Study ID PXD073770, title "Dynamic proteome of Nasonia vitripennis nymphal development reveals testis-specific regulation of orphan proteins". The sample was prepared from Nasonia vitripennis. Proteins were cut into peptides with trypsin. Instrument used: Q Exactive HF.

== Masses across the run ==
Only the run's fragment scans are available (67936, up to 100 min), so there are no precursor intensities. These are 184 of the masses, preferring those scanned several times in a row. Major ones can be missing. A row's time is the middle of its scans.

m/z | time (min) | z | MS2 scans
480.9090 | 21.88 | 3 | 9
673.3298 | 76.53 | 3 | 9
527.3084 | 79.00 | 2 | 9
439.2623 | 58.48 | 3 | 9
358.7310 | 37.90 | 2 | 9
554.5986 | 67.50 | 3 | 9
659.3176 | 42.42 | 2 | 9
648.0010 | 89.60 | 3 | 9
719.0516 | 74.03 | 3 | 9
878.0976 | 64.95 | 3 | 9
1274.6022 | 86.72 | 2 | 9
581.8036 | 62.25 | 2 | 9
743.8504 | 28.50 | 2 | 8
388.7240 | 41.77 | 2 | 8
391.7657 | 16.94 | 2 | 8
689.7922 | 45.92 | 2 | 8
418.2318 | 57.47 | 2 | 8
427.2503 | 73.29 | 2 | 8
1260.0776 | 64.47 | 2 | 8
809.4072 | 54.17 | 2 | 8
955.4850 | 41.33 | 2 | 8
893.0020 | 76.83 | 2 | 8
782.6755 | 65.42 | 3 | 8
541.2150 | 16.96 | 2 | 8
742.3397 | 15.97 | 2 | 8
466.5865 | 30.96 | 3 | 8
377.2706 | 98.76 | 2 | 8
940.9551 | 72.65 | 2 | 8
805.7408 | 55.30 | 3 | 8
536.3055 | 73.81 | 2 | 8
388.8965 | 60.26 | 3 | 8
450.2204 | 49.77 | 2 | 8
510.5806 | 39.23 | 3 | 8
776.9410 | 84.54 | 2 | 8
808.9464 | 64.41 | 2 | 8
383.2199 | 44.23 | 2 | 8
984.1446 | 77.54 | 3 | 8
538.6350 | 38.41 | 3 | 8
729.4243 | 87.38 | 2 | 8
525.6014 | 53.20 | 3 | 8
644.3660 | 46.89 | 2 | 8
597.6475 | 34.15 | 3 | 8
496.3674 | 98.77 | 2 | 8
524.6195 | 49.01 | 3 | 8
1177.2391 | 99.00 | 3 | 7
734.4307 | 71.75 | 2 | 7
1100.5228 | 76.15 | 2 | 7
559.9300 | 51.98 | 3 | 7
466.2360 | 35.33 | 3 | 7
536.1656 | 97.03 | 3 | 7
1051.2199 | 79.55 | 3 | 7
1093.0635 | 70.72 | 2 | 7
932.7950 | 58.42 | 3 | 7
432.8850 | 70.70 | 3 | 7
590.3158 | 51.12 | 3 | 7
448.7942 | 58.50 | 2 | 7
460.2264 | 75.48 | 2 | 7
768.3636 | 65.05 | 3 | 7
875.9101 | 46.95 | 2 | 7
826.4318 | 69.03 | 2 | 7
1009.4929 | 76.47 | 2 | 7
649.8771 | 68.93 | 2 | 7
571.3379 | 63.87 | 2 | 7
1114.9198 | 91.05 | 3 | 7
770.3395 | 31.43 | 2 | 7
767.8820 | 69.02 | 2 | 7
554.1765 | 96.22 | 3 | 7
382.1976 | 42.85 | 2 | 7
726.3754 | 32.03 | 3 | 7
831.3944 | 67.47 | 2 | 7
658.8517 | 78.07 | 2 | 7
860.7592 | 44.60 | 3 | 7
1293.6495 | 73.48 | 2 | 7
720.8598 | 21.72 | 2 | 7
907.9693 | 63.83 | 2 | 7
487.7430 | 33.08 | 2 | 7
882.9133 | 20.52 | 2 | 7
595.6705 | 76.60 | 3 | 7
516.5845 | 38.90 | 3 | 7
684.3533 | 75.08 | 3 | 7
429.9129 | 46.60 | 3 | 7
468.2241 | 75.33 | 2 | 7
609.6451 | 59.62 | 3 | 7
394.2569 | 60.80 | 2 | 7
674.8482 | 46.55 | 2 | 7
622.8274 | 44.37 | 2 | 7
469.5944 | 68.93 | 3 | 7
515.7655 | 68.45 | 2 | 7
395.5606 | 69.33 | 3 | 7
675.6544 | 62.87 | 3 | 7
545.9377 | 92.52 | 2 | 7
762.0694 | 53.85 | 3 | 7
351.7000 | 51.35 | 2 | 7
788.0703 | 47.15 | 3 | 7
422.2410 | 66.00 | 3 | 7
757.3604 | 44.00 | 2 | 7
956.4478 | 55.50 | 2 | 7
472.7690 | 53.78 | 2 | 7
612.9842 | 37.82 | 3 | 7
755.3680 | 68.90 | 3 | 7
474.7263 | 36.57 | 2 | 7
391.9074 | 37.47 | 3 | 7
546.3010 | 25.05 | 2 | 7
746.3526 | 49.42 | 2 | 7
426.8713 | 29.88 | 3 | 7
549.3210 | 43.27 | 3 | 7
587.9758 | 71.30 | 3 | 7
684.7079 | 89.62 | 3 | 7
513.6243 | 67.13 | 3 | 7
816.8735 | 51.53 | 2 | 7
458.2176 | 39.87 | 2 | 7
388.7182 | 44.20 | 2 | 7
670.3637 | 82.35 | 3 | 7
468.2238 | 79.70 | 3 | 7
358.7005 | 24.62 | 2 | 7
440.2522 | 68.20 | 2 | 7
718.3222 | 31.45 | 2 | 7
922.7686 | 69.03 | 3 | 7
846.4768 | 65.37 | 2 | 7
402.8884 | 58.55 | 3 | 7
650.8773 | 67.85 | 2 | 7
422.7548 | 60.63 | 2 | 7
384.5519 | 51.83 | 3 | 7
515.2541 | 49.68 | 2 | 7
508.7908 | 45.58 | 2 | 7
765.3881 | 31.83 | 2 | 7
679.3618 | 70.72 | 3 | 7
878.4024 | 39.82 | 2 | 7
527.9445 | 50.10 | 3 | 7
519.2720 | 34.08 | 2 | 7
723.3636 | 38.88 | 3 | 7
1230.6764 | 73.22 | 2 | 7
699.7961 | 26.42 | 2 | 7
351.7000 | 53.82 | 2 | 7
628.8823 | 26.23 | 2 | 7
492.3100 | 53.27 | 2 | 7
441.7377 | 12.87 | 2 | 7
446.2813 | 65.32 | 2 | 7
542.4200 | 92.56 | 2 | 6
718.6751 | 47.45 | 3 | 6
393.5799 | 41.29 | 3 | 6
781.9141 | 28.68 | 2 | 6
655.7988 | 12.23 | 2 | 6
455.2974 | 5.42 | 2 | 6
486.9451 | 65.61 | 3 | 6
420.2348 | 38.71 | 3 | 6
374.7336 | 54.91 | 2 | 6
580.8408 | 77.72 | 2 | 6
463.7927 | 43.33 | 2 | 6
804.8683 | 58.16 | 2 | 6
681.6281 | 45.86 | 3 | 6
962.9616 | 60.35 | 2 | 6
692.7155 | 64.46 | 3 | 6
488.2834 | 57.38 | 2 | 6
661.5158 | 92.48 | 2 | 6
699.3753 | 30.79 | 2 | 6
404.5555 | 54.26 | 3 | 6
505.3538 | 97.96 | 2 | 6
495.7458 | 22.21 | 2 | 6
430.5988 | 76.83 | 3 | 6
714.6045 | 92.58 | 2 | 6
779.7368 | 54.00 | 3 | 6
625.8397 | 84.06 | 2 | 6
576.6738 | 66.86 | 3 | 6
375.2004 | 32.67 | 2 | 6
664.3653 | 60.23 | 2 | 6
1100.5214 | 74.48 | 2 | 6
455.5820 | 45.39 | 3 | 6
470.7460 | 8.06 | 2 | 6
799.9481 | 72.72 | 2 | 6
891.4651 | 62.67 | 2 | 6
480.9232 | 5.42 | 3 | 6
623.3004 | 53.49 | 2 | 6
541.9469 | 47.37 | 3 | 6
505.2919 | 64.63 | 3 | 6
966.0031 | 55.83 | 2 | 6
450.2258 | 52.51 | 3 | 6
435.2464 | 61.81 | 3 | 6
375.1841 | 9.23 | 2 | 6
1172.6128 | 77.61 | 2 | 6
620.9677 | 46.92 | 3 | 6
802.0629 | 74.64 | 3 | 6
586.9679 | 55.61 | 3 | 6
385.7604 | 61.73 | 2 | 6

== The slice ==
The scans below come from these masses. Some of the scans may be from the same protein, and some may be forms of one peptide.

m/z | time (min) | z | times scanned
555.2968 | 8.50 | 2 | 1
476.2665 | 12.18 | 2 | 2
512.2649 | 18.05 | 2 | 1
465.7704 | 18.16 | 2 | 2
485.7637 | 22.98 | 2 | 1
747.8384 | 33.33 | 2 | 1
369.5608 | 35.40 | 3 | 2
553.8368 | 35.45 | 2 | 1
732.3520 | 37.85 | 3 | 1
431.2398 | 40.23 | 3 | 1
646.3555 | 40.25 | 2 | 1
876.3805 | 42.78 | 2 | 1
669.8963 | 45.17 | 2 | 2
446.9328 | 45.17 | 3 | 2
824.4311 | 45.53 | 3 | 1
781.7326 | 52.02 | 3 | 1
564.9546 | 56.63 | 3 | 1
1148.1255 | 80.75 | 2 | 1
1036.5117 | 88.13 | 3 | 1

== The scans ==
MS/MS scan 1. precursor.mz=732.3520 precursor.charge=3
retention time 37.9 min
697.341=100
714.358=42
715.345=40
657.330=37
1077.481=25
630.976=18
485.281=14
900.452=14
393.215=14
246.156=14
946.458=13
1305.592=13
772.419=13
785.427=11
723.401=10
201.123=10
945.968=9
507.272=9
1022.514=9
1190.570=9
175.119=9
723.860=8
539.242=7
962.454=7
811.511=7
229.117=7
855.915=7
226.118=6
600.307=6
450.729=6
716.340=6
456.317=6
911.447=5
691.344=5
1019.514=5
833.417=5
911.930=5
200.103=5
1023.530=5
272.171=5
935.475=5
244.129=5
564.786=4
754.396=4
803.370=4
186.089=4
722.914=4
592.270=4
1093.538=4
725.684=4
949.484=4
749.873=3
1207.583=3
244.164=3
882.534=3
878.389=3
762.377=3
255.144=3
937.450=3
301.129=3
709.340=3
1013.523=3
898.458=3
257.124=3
Suggested sequence: none found

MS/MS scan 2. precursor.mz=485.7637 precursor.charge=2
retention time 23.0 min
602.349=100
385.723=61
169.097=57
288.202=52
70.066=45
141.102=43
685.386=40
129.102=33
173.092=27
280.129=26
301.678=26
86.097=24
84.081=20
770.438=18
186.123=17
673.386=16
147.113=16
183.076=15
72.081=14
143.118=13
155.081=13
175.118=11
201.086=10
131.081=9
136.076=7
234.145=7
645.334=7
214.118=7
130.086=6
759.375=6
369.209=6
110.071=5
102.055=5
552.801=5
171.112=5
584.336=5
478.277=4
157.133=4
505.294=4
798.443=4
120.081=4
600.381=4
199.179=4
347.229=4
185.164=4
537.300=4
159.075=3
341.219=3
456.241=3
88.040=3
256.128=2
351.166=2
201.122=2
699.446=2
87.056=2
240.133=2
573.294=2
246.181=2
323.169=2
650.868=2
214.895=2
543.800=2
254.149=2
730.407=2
Suggested sequence: EAPAPSALSK, high, 99%
Protein: Coatomer subunit beta (100114081, A0A7M7GBU4)
Peak labels: 70.066 (Imm-P); 84.081 (Imm-K-NH3); 86.097 (Imm-L/I); 102.055 (a1+); 129.102 (y1-H2O+); 130.086 (y1-NH3+); 131.081 (SA-CO internal); 141.102 (AP-CO internal); 147.113 (y1+); 159.075 (SA internal); 169.097 (AP internal); 173.092 (a2+); 183.076 (b2-H2O+); 201.086 (b2+); 201.122 (LS internal); 234.145 (y2+); 240.133 (APA internal); 256.128 (APS internal); 280.129 (b3-H2O+); 301.678 (y6++); 347.229 (y3+); 351.166 (b4-H2O+); 369.209 (PSAL internal); 385.723 (y8++); 456.241 (PSALS internal); 505.294 (y5+); 537.300 (PAPSAL internal); 584.336 (y6-H2O+); 602.349 (y6+); 673.386 (y7+); 770.438 (y8+)

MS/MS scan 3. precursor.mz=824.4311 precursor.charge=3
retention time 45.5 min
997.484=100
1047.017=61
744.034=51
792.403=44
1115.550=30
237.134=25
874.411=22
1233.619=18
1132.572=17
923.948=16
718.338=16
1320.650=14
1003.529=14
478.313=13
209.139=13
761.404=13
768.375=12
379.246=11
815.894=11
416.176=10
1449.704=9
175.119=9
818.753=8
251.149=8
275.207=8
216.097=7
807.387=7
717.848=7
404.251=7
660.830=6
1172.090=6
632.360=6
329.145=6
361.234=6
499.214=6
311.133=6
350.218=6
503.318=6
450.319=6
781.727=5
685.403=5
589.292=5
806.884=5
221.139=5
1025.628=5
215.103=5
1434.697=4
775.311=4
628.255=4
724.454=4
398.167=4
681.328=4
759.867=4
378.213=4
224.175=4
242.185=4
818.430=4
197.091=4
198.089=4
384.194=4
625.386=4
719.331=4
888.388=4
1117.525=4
Suggested sequence: KIHVFVPRPSISNYDETSPER, fairly high, 90%
Protein: Uncharacterized protein (A0A7M7H8L2)
Peak labels: 175.119 (y1+); 209.139 (HV-CO internal); 224.175 (b2-H2O+); 237.134 (HV internal); 242.185 (b2+); 251.149 (IH internal); 350.218 (IHV internal); 361.234 (b3-H2O+); 379.246 (b3+); 450.319 (a4+); 478.313 (b4+); 589.292 (y5+); 625.386 (b5+); 718.338 (y6+); 724.454 (b6+); 744.034 (y19+++); 781.727 (y20+++); 818.430 (prec-H2O+++); 818.753 (prec-NH3+++); 874.411 (y15++); 923.948 (y16++); 997.484 (y17++); 1047.017 (y18++); 1115.550 (y19++); 1172.090 (y20++)

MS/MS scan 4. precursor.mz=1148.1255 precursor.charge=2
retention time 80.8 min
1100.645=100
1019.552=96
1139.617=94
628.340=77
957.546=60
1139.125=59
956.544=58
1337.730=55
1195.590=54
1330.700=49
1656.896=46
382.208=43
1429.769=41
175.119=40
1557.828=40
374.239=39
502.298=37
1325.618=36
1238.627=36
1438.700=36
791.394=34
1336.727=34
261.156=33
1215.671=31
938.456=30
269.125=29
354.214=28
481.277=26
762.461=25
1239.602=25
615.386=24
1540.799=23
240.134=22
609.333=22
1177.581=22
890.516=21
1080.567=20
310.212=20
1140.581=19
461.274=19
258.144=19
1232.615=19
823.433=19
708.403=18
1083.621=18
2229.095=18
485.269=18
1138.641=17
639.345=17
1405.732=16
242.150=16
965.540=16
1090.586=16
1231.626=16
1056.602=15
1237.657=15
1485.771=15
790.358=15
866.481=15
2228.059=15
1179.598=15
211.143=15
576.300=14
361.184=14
Suggested sequence: EKPGNIVQVDDPIQFLQLNK, high, 99%
Protein: Coatomer subunit beta (100114081, A0A7M7GBU4)
Peak labels: 211.143 (PI internal); 240.134 (b2-H2O+); 242.150 (IQ internal); 258.144 (b2+); 261.156 (y2+); 269.125 (PGN internal); 374.239 (y3+); 382.208 (PGNI internal); 481.277 (PGNIV internal); 485.269 (y4-NH3+); 502.298 (y4+); 609.333 (PGNIVQ internal); 615.386 (y5+); 639.345 (b6+); 890.516 (y7+); 965.540 (b9+); 1019.552 (y18++); 1080.567 (b10+); 1083.621 (y9-NH3+); 1100.645 (y9+); 1139.125 (prec-H2O++); 1139.617 (prec-NH3++); 1177.581 (b11-H2O+); 1195.590 (b11+); 1215.671 (y10+); 1330.700 (y11+); 1405.732 (b13+); 1429.769 (y12+); 1540.799 (y13-NH3+); 1557.828 (y13+); 1656.896 (y14+)

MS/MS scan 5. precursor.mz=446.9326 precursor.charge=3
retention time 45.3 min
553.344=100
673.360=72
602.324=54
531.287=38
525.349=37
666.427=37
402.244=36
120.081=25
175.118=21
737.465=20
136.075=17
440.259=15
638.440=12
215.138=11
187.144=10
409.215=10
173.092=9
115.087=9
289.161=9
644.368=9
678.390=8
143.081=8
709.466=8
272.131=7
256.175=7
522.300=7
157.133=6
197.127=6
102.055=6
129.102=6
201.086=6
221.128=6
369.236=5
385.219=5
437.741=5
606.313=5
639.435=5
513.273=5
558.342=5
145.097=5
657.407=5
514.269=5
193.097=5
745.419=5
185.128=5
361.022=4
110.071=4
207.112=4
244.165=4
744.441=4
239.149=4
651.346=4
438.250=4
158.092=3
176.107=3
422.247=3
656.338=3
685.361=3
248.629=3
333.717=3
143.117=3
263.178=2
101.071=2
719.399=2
Suggested sequence: VRPSIIAAELNR, high, 99%
Protein: Uncharacterized protein (A0A7M7H8L2)
Peak labels: 102.055 (Imm-E); 115.087 (AA-CO internal); 120.081 (b2-NH3++); 143.081 (AA internal); 157.133 (IA-CO internal); 158.092 (y1-NH3+); 173.092 (AE-CO internal); 175.118 (y1+); 185.128 (IA internal); 201.086 (AE internal); 239.149 (b2-NH3+); 256.175 (b2+); 272.131 (y2-NH3+); 289.161 (y2+); 333.717 (b6++); 369.236 (b7++); 385.219 (y3-NH3+); 402.244 (y3+); 422.247 (b4-H2O+); 440.259 (b4+); 513.273 (y4-H2O+); 525.349 (a5+); 531.287 (y4+); 553.344 (b5+); 602.324 (y5+); 656.338 (y6-NH3+); 666.427 (b6+); 673.360 (y6+); 709.466 (a7+); 737.465 (b7+)

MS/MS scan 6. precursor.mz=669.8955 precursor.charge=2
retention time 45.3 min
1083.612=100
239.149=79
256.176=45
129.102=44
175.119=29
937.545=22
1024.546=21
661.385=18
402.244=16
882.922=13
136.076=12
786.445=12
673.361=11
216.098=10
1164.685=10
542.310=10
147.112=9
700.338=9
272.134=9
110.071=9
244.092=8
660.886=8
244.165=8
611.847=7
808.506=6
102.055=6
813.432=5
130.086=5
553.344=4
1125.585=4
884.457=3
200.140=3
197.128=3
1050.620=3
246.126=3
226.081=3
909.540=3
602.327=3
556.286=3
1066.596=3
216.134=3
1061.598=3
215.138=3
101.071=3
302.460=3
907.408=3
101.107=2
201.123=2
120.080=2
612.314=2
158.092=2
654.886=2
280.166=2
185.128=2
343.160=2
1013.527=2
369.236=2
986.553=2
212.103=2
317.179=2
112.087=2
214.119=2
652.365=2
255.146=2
Same neutral mass as scan 5, in a different charge state and at about the same time. Shared peaks include that scan's b2+, b5+, b7++, y1+, y3+, y5+ and y6+.
Suggested sequence: VRPSIIAAELNR, high, 99%
Protein: Uncharacterized protein (A0A7M7H8L2)
Peak labels: 102.055 (Imm-E); 112.087 (Imm-R-NH3); 158.092 (y1-NH3+); 175.119 (y1+); 185.128 (IA internal); 201.123 (SI internal); 239.149 (b2-NH3+); 256.176 (b2+); 272.134 (y2-NH3+); 369.236 (b7++); 402.244 (y3+); 542.310 (y10++); 553.344 (b5+); 602.327 (y5+); 611.847 (y11-NH3++); 660.886 (prec-H2O++); 661.385 (prec-NH3++); 673.361 (y6+); 786.445 (y7+); 808.506 (b8+); 937.545 (b9+); 986.553 (y9+); 1050.620 (b10+); 1066.596 (y10-NH3+); 1083.612 (y10+)

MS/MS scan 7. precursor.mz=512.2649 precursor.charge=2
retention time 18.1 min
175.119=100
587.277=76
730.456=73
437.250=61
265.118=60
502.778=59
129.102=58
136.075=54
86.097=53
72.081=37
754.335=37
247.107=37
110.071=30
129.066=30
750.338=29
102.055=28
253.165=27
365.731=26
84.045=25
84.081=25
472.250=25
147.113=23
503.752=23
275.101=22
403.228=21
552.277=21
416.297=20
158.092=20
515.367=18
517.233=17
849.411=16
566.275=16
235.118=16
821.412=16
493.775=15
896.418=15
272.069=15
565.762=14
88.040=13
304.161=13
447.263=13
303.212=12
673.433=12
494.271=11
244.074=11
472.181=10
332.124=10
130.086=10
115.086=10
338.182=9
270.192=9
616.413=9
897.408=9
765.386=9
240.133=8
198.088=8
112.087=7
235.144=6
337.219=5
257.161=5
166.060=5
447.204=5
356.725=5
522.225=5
Suggested sequence: LRSDDYVR, high, 99%
Protein: Uncharacterized protein (A0A7M7H8L2)
Peak labels: 72.081 (Imm-V); 86.097 (Imm-L/I); 88.040 (Imm-D); 112.087 (Imm-R-NH3); 136.075 (Imm-Y); 158.092 (y1-NH3+); 175.119 (y1+); 253.165 (b2-NH3+); 257.161 (y2-NH3+); 270.192 (b2+); 437.250 (y3+); 447.204 (y7-NH3++); 472.250 (b4+); 503.752 (prec-NH3++); 552.277 (y4+); 587.277 (b5+); 750.338 (b6+); 754.335 (y6+); 821.412 (a7+); 849.411 (b7+)

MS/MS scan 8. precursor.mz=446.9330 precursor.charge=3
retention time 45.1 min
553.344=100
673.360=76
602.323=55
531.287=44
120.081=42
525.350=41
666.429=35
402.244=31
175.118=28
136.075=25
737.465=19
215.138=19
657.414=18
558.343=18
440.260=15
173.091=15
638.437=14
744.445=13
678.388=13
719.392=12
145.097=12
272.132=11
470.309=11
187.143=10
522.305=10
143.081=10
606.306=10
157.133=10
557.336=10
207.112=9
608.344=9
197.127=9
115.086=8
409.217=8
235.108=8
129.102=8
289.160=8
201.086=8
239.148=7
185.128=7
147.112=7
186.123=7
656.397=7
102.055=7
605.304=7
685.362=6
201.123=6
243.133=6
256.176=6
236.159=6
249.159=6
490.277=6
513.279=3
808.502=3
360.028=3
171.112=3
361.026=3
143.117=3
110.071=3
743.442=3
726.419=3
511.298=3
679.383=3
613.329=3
The same neutral mass as scan 6, at another charge and at about the same time. Recurring here: that scan's b2+, b5+, b8+, y1+, y3+, y5+ and y6+.
Suggested sequence: VRPSIIAAELNR, high, 99%
Protein: Uncharacterized protein (A0A7M7H8L2)
Peak labels: 102.055 (Imm-E); 115.086 (AA-CO internal); 120.081 (b2-NH3++); 143.081 (AA internal); 157.133 (IA-CO internal); 173.091 (AE-CO internal); 175.118 (y1+); 185.128 (IA internal); 201.086 (AE internal); 201.123 (SI internal); 215.138 (EL-CO internal); 239.148 (b2-NH3+); 243.133 (EL internal); 256.176 (b2+); 272.132 (y2-NH3+); 289.160 (y2+); 402.244 (y3+); 440.260 (b4+); 513.279 (y4-H2O+); 525.350 (a5+); 531.287 (y4+); 553.344 (b5+); 602.323 (y5+); 638.437 (a6+); 666.429 (b6+); 673.360 (y6+); 737.465 (b7+); 808.502 (b8+)

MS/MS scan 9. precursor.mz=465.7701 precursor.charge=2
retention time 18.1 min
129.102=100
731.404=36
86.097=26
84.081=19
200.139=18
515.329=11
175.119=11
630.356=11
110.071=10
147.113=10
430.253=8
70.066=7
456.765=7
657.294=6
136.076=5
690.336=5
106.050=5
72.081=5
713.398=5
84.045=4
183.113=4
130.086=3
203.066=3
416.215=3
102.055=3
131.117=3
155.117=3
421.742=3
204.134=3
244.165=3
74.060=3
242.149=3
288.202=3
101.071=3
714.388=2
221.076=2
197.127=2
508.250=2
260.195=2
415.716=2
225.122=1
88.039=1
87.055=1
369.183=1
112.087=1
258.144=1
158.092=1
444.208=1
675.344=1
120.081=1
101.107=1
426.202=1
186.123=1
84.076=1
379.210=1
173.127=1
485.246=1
Suggested sequence: AKTDNLLR, high, 99%
Protein: Uncharacterized protein (A0A7M7H8L2)
Peak labels: 74.060 (Imm-T); 84.081 (Imm-K-NH3); 86.097 (Imm-L/I); 87.055 (Imm-N); 88.039 (Imm-D); 101.107 (Imm-K); 112.087 (Imm-R-NH3); 158.092 (y1-NH3+); 175.119 (y1+); 183.113 (b2-NH3+); 200.139 (b2+); 288.202 (y2+); 416.215 (b4+); 421.742 (y7-NH3++); 430.253 (y7++); 444.208 (TDNL internal); 456.765 (prec-H2O++); 515.329 (y4+); 630.356 (y5+); 713.398 (y6-H2O+); 731.404 (y6+)

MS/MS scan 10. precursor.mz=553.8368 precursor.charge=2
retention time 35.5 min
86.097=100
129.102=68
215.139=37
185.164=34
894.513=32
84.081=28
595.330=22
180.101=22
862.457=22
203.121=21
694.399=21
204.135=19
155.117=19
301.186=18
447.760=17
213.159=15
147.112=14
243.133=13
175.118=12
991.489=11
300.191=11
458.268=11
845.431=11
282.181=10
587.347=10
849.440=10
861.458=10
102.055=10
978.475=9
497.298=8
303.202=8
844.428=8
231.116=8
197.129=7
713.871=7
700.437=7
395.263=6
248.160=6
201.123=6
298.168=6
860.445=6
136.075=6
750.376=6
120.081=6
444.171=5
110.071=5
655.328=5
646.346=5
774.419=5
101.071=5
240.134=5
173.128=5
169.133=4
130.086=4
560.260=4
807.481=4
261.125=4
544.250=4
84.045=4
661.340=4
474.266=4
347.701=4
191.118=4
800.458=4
Suggested sequence: LVSIVHSPVR, high, 99%
Protein: Uncharacterized protein (A0A7M7H8L2)
Peak labels: 86.097 (Imm-L/I); 110.071 (Imm-H); 175.118 (y1+); 185.164 (a2+); 213.159 (b2+); 282.181 (b3-H2O+); 298.168 (y5++); 300.191 (b3+); 347.701 (y6++); 395.263 (b4-H2O+); 447.760 (y8++); 458.268 (y4+); 497.298 (y9++); 595.330 (y5+); 694.399 (y6+); 807.481 (y7+); 894.513 (y8+)

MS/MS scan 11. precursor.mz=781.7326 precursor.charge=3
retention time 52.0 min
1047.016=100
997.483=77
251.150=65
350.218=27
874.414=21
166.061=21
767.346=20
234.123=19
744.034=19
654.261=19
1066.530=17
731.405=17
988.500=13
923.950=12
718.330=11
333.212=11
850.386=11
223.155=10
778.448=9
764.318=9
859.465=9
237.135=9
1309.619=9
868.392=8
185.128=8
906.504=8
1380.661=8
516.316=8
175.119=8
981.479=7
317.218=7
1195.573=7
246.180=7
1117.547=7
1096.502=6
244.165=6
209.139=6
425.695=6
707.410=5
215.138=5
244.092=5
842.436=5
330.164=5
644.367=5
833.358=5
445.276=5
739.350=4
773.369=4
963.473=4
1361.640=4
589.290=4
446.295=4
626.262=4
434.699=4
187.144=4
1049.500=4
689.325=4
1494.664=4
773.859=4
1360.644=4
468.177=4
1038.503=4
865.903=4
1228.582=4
Against scan 3, this peptide measures about 128.10 Da lighter. The peaks in common include that scan's y1+, y5+, y6+, y15++, y16++, y17++, y18++ and y19+++. Shifted by that mass: scan 3's b3+ to 251.150 (b2+ here), b4+ to 350.218 (b3+ here).
Suggested sequence: IHVFVPRPSISNYDETSPER, fairly high, 90%
Protein: Uncharacterized protein (A0A7M7H8L2)
Peak labels: 175.119 (y1+); 209.139 (HV-CO internal); 223.155 (a2+); 237.135 (HV internal); 251.150 (b2+); 350.218 (b3+); 589.290 (y5+); 718.330 (y6+); 744.034 (y19+++); 833.358 (y7+); 865.903 (y15-NH3++); 874.414 (y15++); 923.950 (y16++); 963.473 (b17-NH3++); 997.483 (y17++); 1038.503 (y18-NH3++); 1047.016 (y18++); 1494.664 (y13+)
Probably co-isolated: HSENWITLDQEEQSQAQAVK (3+), giving 246.180 (y2+); 317.218 (y3+); 445.276 (y4+); 516.316 (y5+); 644.367 (y6+); 654.261 (b5+); 731.405 (y7+); 767.346 (b6+); 859.465 (y8+); 868.392 (b7+); 981.479 (b8+); 988.500 (y9+); 1096.502 (b9+); 1117.547 (y10+)

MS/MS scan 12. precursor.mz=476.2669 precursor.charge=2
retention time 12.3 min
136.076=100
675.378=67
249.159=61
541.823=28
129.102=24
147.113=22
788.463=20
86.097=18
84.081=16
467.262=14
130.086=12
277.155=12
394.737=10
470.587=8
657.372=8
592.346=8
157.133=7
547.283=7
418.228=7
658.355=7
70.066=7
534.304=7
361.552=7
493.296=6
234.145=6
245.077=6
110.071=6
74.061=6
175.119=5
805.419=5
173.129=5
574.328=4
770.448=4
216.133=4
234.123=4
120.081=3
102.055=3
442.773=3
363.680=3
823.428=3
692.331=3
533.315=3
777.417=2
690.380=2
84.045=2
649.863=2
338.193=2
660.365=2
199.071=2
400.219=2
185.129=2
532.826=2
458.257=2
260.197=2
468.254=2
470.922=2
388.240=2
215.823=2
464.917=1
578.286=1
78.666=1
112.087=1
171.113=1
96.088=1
Suggested sequence: YLTRPSSK, high, 99%
Protein: Uncharacterized protein (A0A7M7H8L2)
Peak labels: 70.066 (Imm-P); 74.061 (Imm-T); 84.081 (Imm-K-NH3); 86.097 (Imm-L/I); 112.087 (Imm-R-NH3); 129.102 (y1-H2O+); 130.086 (y1-NH3+); 136.076 (Imm-Y); 147.113 (y1+); 216.133 (y2-H2O+); 234.145 (y2+); 249.159 (a2+); 277.155 (b2+); 338.193 (y6++); 394.737 (y7++); 400.219 (y4-H2O+); 418.228 (y4+); 467.262 (prec-H2O++); 534.304 (b4+); 574.328 (y5+); 657.372 (y6-H2O+); 658.355 (y6-NH3+); 675.378 (y6+); 770.448 (y7-H2O+); 788.463 (y7+); 805.419 (b7+)

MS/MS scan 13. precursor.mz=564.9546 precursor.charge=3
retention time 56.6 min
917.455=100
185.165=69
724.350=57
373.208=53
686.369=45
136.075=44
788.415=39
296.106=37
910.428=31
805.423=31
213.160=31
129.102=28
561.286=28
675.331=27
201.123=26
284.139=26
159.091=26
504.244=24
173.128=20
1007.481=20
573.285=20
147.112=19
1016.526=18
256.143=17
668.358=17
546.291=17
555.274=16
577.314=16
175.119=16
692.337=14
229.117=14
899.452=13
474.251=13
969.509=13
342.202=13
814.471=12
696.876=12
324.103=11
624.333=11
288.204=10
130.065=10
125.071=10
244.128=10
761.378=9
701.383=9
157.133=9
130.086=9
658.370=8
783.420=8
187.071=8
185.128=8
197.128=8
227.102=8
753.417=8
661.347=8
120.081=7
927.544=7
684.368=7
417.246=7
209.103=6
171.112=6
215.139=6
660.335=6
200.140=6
Suggested sequence: KDIESLPWYSTPEK, high, 99%
Protein: Uncharacterized protein (A0A7M7H8L2)
Peak labels: 129.102 (y1-H2O+); 130.086 (y1-NH3+); 136.075 (Imm-Y); 147.112 (y1+); 159.091 (Imm-W); 227.102 (b2-NH3+); 229.117 (y4-NH3++); 244.128 (b2+); 373.208 (y3+); 474.251 (y4+); 504.244 (y8++); 555.274 (b5-H2O+); 561.286 (y5+); 573.285 (b5+); 668.358 (b6-H2O+); 686.369 (b6+); 724.350 (y6+); 783.420 (b7+); 910.428 (y7+); 969.509 (b8+); 1007.481 (y8+)
Probably co-isolated: IVELEEELR (2+), giving 175.119 (y1+); 213.160 (b2+); 288.204 (y2+); 342.202 (b3+); 417.246 (y3+); 675.331 (y5+); 788.415 (y6+); 917.455 (y7+); 1016.526 (y8+)

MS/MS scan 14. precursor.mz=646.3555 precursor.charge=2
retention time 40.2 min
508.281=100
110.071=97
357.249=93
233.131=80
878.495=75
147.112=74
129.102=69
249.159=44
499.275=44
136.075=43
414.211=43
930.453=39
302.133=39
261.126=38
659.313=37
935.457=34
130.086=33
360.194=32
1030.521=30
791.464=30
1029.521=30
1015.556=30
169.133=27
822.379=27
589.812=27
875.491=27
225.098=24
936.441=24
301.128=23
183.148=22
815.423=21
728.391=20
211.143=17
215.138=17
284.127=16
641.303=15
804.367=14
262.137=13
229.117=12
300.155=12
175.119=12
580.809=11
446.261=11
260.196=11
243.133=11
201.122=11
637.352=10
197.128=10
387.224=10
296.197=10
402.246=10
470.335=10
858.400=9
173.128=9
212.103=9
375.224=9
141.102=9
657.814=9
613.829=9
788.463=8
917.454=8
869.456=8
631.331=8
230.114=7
Suggested sequence: IYHSGTYLPIK, high, 99%
Protein: Uncharacterized protein (A0A7M7H8L2)
Peak labels: 110.071 (Imm-H); 129.102 (y1-H2O+); 130.086 (y1-NH3+); 136.075 (Imm-Y); 147.112 (y1+); 183.148 (LP-CO internal); 211.143 (LP internal); 225.098 (HS internal); 249.159 (a2+); 260.196 (y2+); 301.128 (YH internal); 357.249 (y3+); 414.211 (b3+); 470.335 (y4+); 499.275 (y9-H2O++); 508.281 (y9++); 580.809 (y10-H2O++); 589.812 (y10++); 637.352 (prec-H2O++); 641.303 (b6-H2O+); 659.313 (b6+); 791.464 (y7+); 804.367 (b7-H2O+); 822.379 (b7+); 878.495 (y8+); 917.454 (b8-H2O+); 935.457 (b8+); 1015.556 (y9+)
Probably co-isolated: M[Oxidation]LVDSPNAALDK (2+), giving 261.126 (b2+); 262.137 (y2+); 360.194 (b3+); 375.224 (y3+); 446.261 (y4+); 728.391 (y7+); 815.423 (y8+); 930.453 (y9+); 1029.521 (y10+)

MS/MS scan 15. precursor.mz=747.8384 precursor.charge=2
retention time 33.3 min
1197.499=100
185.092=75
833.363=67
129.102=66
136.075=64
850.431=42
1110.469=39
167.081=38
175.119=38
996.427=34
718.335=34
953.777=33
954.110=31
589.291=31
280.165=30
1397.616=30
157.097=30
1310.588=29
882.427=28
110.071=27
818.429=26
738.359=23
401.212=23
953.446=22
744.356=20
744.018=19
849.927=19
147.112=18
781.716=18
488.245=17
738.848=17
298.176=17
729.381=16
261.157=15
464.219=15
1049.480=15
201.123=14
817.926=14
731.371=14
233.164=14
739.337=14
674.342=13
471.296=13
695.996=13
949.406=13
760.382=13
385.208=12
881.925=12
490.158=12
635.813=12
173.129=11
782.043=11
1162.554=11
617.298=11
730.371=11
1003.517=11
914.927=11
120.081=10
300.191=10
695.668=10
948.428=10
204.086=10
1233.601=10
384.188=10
Against scan 11, the neutral mass is about 848.51 Da lighter. The peaks in common include scan 11's y1+, y5+, y6+ and y7+.
Suggested sequence: PSISNYDETSPER, high, 99%
Protein: Uncharacterized protein (A0A7M7H8L2)
Peak labels: 136.075 (Imm-Y); 157.097 (a2+); 167.081 (b2-H2O+); 173.129 (SI-CO internal); 175.119 (y1+); 185.092 (b2+); 201.123 (SI internal); 280.165 (b3-H2O+); 298.176 (b3+); 384.188 (y3-NH3+); 385.208 (b4+); 401.212 (y3+); 488.245 (y4+); 589.291 (y5+); 718.335 (y6+); 833.363 (y7+); 996.427 (y8+); 1110.469 (y9+); 1197.499 (y10+); 1310.588 (y11+); 1397.616 (y12+)

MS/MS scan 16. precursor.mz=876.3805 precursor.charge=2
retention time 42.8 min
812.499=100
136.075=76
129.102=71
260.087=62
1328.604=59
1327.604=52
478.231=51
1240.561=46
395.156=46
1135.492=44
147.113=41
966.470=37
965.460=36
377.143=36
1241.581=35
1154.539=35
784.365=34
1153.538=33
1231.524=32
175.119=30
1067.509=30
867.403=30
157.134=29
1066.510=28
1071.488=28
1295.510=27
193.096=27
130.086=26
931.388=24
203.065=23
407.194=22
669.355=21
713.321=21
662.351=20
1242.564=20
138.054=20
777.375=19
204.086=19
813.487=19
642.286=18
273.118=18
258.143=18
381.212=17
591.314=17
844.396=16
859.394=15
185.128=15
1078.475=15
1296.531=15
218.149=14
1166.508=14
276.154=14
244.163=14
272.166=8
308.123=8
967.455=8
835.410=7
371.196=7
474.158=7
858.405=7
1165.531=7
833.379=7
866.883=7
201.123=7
Suggested sequence: ALSGQC[Carbamidomethyl]GFM[Oxidation]AANM[Oxidation]YAK, high, 99%
Protein: Coatomer subunit beta (100114081, A0A7M7GBU4)
Peak labels: 129.102 (y1-H2O+); 130.086 (y1-NH3+); 136.075 (Imm-Y); 147.113 (y1+); 157.134 (a2+); 185.128 (b2+); 201.123 (y2-NH3+); 218.149 (y2+); 244.163 (a3+); 258.143 (LSG internal); 273.118 (SGQ internal); 381.212 (y3+); 642.286 (y5+); 713.321 (y6+); 784.365 (y7+); 867.403 (y8-CH4SO+); 931.388 (y8+); 1071.488 (y10-CH4SO+); 1078.475 (y9+); 1135.492 (y10+); 1231.524 (y11-CH4SO+); 1295.510 (y11+)
Probably co-isolated: SDGYSSSTSTDALAMEK (2+), giving 203.065 (b2+); 260.087 (b3+); 276.154 (y2+); 407.194 (y3+); 478.231 (y4+); 591.314 (y5+); 662.351 (y6+); 777.375 (y7+); 965.460 (y9+); 1066.510 (y10+); 1153.538 (y11+); 1240.561 (y12+); 1327.604 (y13+)

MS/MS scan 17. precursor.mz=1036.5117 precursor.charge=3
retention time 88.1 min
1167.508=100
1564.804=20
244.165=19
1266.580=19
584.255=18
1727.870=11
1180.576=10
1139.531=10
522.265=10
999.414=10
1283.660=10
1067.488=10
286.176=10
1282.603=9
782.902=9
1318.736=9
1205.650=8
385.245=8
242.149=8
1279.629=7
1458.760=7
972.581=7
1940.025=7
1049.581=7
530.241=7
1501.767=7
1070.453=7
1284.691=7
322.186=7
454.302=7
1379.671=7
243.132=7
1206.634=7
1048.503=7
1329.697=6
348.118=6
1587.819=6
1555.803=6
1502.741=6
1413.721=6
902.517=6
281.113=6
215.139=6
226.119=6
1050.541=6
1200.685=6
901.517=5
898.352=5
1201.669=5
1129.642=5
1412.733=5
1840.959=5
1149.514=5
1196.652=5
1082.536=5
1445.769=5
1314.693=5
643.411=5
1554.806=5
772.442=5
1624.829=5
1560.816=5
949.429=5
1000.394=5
Suggested sequence: SVVVLNDIHIDIMDYIVPATC[Carbamidomethyl]TDAEFR with an M+1 precursor, high, 99%
Protein: Coatomer subunit beta (100114081, A0A7M7GBU4)
Peak labels: 226.119 (y3++); 286.176 (b3+); 322.186 (y2+); 385.245 (b4+); 522.265 (y4+); 584.255 (y10++); 782.902 (b14++); 999.414 (y8+); 1070.453 (y9+); 1149.514 (y10-H2O+); 1167.508 (y10+); 1205.650 (b11+); 1266.580 (y11+); 1318.736 (b12+); 1379.671 (y12+); 1564.804 (b14+); 1727.870 (b15+); 1840.959 (b16+); 1940.025 (b17+)

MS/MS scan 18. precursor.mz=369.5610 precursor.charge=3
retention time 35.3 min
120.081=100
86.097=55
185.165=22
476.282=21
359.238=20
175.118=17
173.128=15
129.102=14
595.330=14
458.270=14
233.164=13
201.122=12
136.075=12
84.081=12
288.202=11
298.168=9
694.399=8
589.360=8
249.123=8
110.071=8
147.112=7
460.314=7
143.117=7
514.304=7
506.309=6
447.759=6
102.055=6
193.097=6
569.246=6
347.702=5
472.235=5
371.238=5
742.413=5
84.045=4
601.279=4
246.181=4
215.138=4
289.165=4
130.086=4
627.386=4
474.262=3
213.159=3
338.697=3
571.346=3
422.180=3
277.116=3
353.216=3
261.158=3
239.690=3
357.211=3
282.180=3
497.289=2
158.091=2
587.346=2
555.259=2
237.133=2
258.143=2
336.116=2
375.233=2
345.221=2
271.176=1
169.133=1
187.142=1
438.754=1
Same neutral mass as scan 10, in a different charge state and at about the same time. The peaks in common include that scan's y1+, y4+, y5+, y5++, y6+, y6++, y8++ and y9++.
Suggested sequence: LVSIVHSPVR, high, 99%
Protein: Uncharacterized protein (A0A7M7H8L2)
Peak labels: 86.097 (Imm-L/I); 110.071 (Imm-H); 158.091 (y1-NH3+); 175.118 (y1+); 185.165 (a2+); 213.159 (b2+); 282.180 (b3-H2O+); 289.165 (y5-H2O++); 298.168 (y5++); 338.697 (y6-H2O++); 347.702 (y6++); 371.238 (y3+); 438.754 (y8-H2O++); 447.759 (y8++); 458.270 (y4+); 497.289 (y9++); 595.330 (y5+); 694.399 (y6+)
Probably co-isolated: KEVDEFALR (3+), giving 258.143 (b2+); 288.202 (y2+); 357.211 (b3+); 359.238 (y3+); 472.235 (b4+); 506.309 (y4+); 601.279 (b5+)

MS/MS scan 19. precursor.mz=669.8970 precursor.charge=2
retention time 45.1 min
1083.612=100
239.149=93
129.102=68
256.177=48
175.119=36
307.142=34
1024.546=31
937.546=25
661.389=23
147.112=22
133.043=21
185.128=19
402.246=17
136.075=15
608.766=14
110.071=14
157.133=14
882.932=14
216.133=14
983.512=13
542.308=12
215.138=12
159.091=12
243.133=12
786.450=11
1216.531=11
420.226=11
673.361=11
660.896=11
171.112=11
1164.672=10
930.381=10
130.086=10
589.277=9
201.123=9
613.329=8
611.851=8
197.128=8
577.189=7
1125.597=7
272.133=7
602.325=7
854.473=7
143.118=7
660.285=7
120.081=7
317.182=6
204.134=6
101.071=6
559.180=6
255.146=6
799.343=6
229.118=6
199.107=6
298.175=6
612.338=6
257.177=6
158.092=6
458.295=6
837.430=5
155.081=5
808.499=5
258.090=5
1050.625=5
Same neutral mass as scan 8, at another charge and at about the same time. Recurring here: scan 8's b2+, b8+, y1+, y3+, y5+ and y6+.
Suggested sequence: VRPSIIAAELNR, high, 99%
Protein: Uncharacterized protein (A0A7M7H8L2)
Peak labels: 157.133 (IA-CO internal); 158.092 (y1-NH3+); 175.119 (y1+); 185.128 (IA internal); 201.123 (SI internal); 215.138 (EL-CO internal); 239.149 (b2-NH3+); 243.133 (EL internal); 256.177 (b2+); 272.133 (y2-NH3+); 298.175 (PSI internal); 402.246 (y3+); 542.308 (y10++); 602.325 (y5+); 611.851 (y11-NH3++); 660.896 (prec-H2O++); 661.389 (prec-NH3++); 673.361 (y6+); 786.450 (y7+); 808.499 (b8+); 937.546 (b9+); 1050.625 (b10+); 1083.612 (y10+); 1164.672 (b11+)

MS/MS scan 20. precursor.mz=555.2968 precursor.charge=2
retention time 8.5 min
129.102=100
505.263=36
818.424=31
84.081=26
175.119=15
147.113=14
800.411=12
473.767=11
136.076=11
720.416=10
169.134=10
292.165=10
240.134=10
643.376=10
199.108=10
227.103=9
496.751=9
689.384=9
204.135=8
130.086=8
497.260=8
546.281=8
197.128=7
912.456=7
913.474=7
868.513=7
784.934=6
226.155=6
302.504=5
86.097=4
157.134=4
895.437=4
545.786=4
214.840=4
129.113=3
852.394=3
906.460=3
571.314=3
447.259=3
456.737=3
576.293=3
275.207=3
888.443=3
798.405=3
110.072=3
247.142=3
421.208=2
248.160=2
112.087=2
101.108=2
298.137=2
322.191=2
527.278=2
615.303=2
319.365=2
Suggested sequence: YKELEKDGK, high, 99%
Protein: Coatomer subunit beta (100114081, A0A7M7GBU4)
Peak labels: 84.081 (Imm-K-NH3); 86.097 (Imm-L/I); 101.108 (Imm-K); 129.102 (y1-H2O+); 130.086 (y1-NH3+); 136.076 (Imm-Y); 147.113 (y1+); 204.135 (y2+); 292.165 (b2+); 421.208 (b3+); 447.259 (y4+); 473.767 (y8++); 576.293 (y5+); 689.384 (y6+); 800.411 (y7-H2O+); 818.424 (y7+); 888.443 (b7-H2O+); 906.460 (b7+)

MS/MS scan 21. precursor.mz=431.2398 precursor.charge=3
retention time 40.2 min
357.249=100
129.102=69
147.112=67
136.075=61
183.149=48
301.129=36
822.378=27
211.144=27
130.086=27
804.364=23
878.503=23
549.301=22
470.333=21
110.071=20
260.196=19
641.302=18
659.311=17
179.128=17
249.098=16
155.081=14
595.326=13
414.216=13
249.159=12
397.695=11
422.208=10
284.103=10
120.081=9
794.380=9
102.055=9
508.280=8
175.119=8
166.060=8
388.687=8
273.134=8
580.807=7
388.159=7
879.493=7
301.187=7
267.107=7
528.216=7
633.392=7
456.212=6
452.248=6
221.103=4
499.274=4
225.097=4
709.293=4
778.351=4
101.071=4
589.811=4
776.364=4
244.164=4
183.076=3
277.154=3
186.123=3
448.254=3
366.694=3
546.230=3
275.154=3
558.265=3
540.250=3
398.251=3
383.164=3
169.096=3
Same neutral mass as scan 14, at another charge and at about the same time. Shared peaks include scan 14's b7+, y1+, y2+, y3+, y4+, y8+, y9++ and y10++.
Suggested sequence: IYHSGTYLPIK, high, 99%
Protein: Uncharacterized protein (A0A7M7H8L2)
Peak labels: 110.071 (Imm-H); 129.102 (y1-H2O+); 130.086 (y1-NH3+); 136.075 (Imm-Y); 147.112 (y1+); 179.128 (y3++); 183.149 (LP-CO internal); 211.144 (LP internal); 225.097 (HS internal); 249.159 (a2+); 260.196 (y2+); 273.134 (YH-CO internal); 277.154 (b2+); 301.129 (YH internal); 357.249 (y3+); 383.164 (HSGT internal); 388.159 (YHS internal); 414.216 (b3+); 470.333 (y4+); 499.274 (y9-H2O++); 508.280 (y9++); 540.250 (b5-H2O+); 558.265 (b5+); 580.807 (y10-H2O++); 589.811 (y10++); 633.392 (y5+); 641.302 (b6-H2O+); 659.311 (b6+); 794.380 (a7+); 804.364 (b7-H2O+); 822.378 (b7+); 878.503 (y8+)

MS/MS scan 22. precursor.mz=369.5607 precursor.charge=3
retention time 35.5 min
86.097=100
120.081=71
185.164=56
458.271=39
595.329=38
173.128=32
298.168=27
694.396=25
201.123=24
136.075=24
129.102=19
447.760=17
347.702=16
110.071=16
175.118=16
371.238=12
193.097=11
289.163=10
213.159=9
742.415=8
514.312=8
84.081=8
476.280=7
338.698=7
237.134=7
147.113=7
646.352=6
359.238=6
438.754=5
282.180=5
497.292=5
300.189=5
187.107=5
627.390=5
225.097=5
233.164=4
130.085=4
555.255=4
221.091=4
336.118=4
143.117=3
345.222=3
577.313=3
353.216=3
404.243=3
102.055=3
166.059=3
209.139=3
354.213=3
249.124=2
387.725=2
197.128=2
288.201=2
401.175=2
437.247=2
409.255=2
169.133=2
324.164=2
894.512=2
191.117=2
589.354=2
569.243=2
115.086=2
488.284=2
The same precursor as scan 18 and at about the same time. Recurring here: scan 18's y3+, y4+, y5+, y5++, y6+, y6++, y8++ and y9++.
Suggested sequence: LVSIVHSPVR, high, 99%
Protein: Uncharacterized protein (A0A7M7H8L2)
Peak labels: 86.097 (Imm-L/I); 110.071 (Imm-H); 169.133 (PV-CO internal); 173.128 (SI-CO internal); 175.118 (y1+); 185.164 (a2+); 187.107 (VS internal); 197.128 (PV internal); 201.123 (SI internal); 209.139 (VH-CO internal); 213.159 (b2+); 225.097 (HS internal); 237.134 (VH internal); 282.180 (b3-H2O+); 289.163 (y5-H2O++); 298.168 (y5++); 300.189 (b3+); 324.164 (VHS internal); 338.698 (y6-H2O++); 347.702 (y6++); 354.213 (y3-NH3+); 371.238 (y3+); 404.243 (y7++); 437.247 (SIVH internal); 438.754 (y8-H2O++); 447.760 (y8++); 458.271 (y4+); 488.284 (y9-H2O++); 497.292 (y9++); 577.313 (y5-H2O+); 595.329 (y5+); 694.396 (y6+); 894.512 (y8+)

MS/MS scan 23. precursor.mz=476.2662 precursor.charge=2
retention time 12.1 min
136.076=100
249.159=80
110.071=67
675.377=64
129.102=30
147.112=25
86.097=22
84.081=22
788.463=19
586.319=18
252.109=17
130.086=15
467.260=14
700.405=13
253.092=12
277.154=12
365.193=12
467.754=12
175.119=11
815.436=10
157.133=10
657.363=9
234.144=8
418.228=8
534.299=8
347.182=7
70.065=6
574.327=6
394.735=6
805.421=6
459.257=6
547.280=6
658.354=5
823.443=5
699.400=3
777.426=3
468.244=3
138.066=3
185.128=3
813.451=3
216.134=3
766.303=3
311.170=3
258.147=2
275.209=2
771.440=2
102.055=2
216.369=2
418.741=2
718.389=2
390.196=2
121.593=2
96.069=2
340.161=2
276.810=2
Same precursor as scan 12 and at about the same time. The peaks in common include that scan's b7+, y1+, y2+, y4+, y5+, y6+, y7+ and y7++.
Suggested sequence: YLTRPSSK, high, 99%
Protein: Uncharacterized protein (A0A7M7H8L2)
Peak labels: 70.065 (Imm-P); 84.081 (Imm-K-NH3); 86.097 (Imm-L/I); 129.102 (y1-H2O+); 130.086 (y1-NH3+); 136.076 (Imm-Y); 147.112 (y1+); 216.134 (y2-H2O+); 234.144 (y2+); 249.159 (a2+); 277.154 (b2+); 394.735 (y7++); 418.228 (y4+); 467.260 (prec-H2O++); 467.754 (prec-NH3++); 534.299 (b4+); 574.327 (y5+); 657.363 (y6-H2O+); 658.354 (y6-NH3+); 675.377 (y6+); 718.389 (b6+); 771.440 (y7-NH3+); 777.426 (a7+); 788.463 (y7+); 805.421 (b7+)

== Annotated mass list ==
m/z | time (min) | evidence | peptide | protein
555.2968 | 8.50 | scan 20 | YKELEKDGK | Coatomer subunit beta (A0A7M7GBU4)
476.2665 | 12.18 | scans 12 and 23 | YLTRPSSK | Uncharacterized protein (A0A7M7H8L2)
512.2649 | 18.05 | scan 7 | LRSDDYVR | Uncharacterized protein (A0A7M7H8L2)
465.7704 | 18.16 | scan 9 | AKTDNLLR | Uncharacterized protein (A0A7M7H8L2)
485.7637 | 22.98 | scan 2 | EAPAPSALSK | Coatomer subunit beta (A0A7M7GBU4)
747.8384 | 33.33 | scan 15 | PSISNYDETSPER | Uncharacterized protein (A0A7M7H8L2)
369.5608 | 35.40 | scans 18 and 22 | LVSIVHSPVR | Uncharacterized protein (A0A7M7H8L2)
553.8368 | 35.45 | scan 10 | LVSIVHSPVR | Uncharacterized protein (A0A7M7H8L2)
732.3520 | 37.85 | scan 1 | unknown | -
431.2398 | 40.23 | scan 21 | IYHSGTYLPIK | Uncharacterized protein (A0A7M7H8L2)
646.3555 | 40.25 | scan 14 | IYHSGTYLPIK | Uncharacterized protein (A0A7M7H8L2)
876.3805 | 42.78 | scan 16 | ALSGQC[Carbamidomethyl]GFM[Oxidation]AANM[Oxidation]YAK | Coatomer subunit beta (A0A7M7GBU4)
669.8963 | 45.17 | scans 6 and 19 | VRPSIIAAELNR | Uncharacterized protein (A0A7M7H8L2)
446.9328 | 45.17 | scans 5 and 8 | VRPSIIAAELNR | Uncharacterized protein (A0A7M7H8L2)
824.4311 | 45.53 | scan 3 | KIHVFVPRPSISNYDETSPER | Uncharacterized protein (A0A7M7H8L2)
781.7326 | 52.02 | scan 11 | IHVFVPRPSISNYDETSPER | Uncharacterized protein (A0A7M7H8L2)
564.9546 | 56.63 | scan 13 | KDIESLPWYSTPEK | Uncharacterized protein (A0A7M7H8L2)
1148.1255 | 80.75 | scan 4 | EKPGNIVQVDDPIQFLQLNK | Coatomer subunit beta (A0A7M7GBU4)
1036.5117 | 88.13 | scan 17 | SVVVLNDIHIDIMDYIVPATC[Carbamidomethyl]TDAEFR with an M+1 precursor | Coatomer subunit beta (A0A7M7GBU4)

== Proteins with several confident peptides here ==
- Scans 2, 4, 16, 17 and 20: 5 peptides of Coatomer subunit beta (100114081, A0A7M7GBU4). These scans cover residues 569-577, 659-678, 707-716, 816-842 and 884-899 of its 959 residues.
- Scans 3, 5, 6, 7, 8, 9, 10, 11, 12, 13, 14, 15, 18, 19, 21, 22 and 23: 10 peptides of Uncharacterized protein (A0A7M7H8L2). These scans cover residues 60-80, 85-96, 99-106, 135-171 and 181-194 of its 724 residues.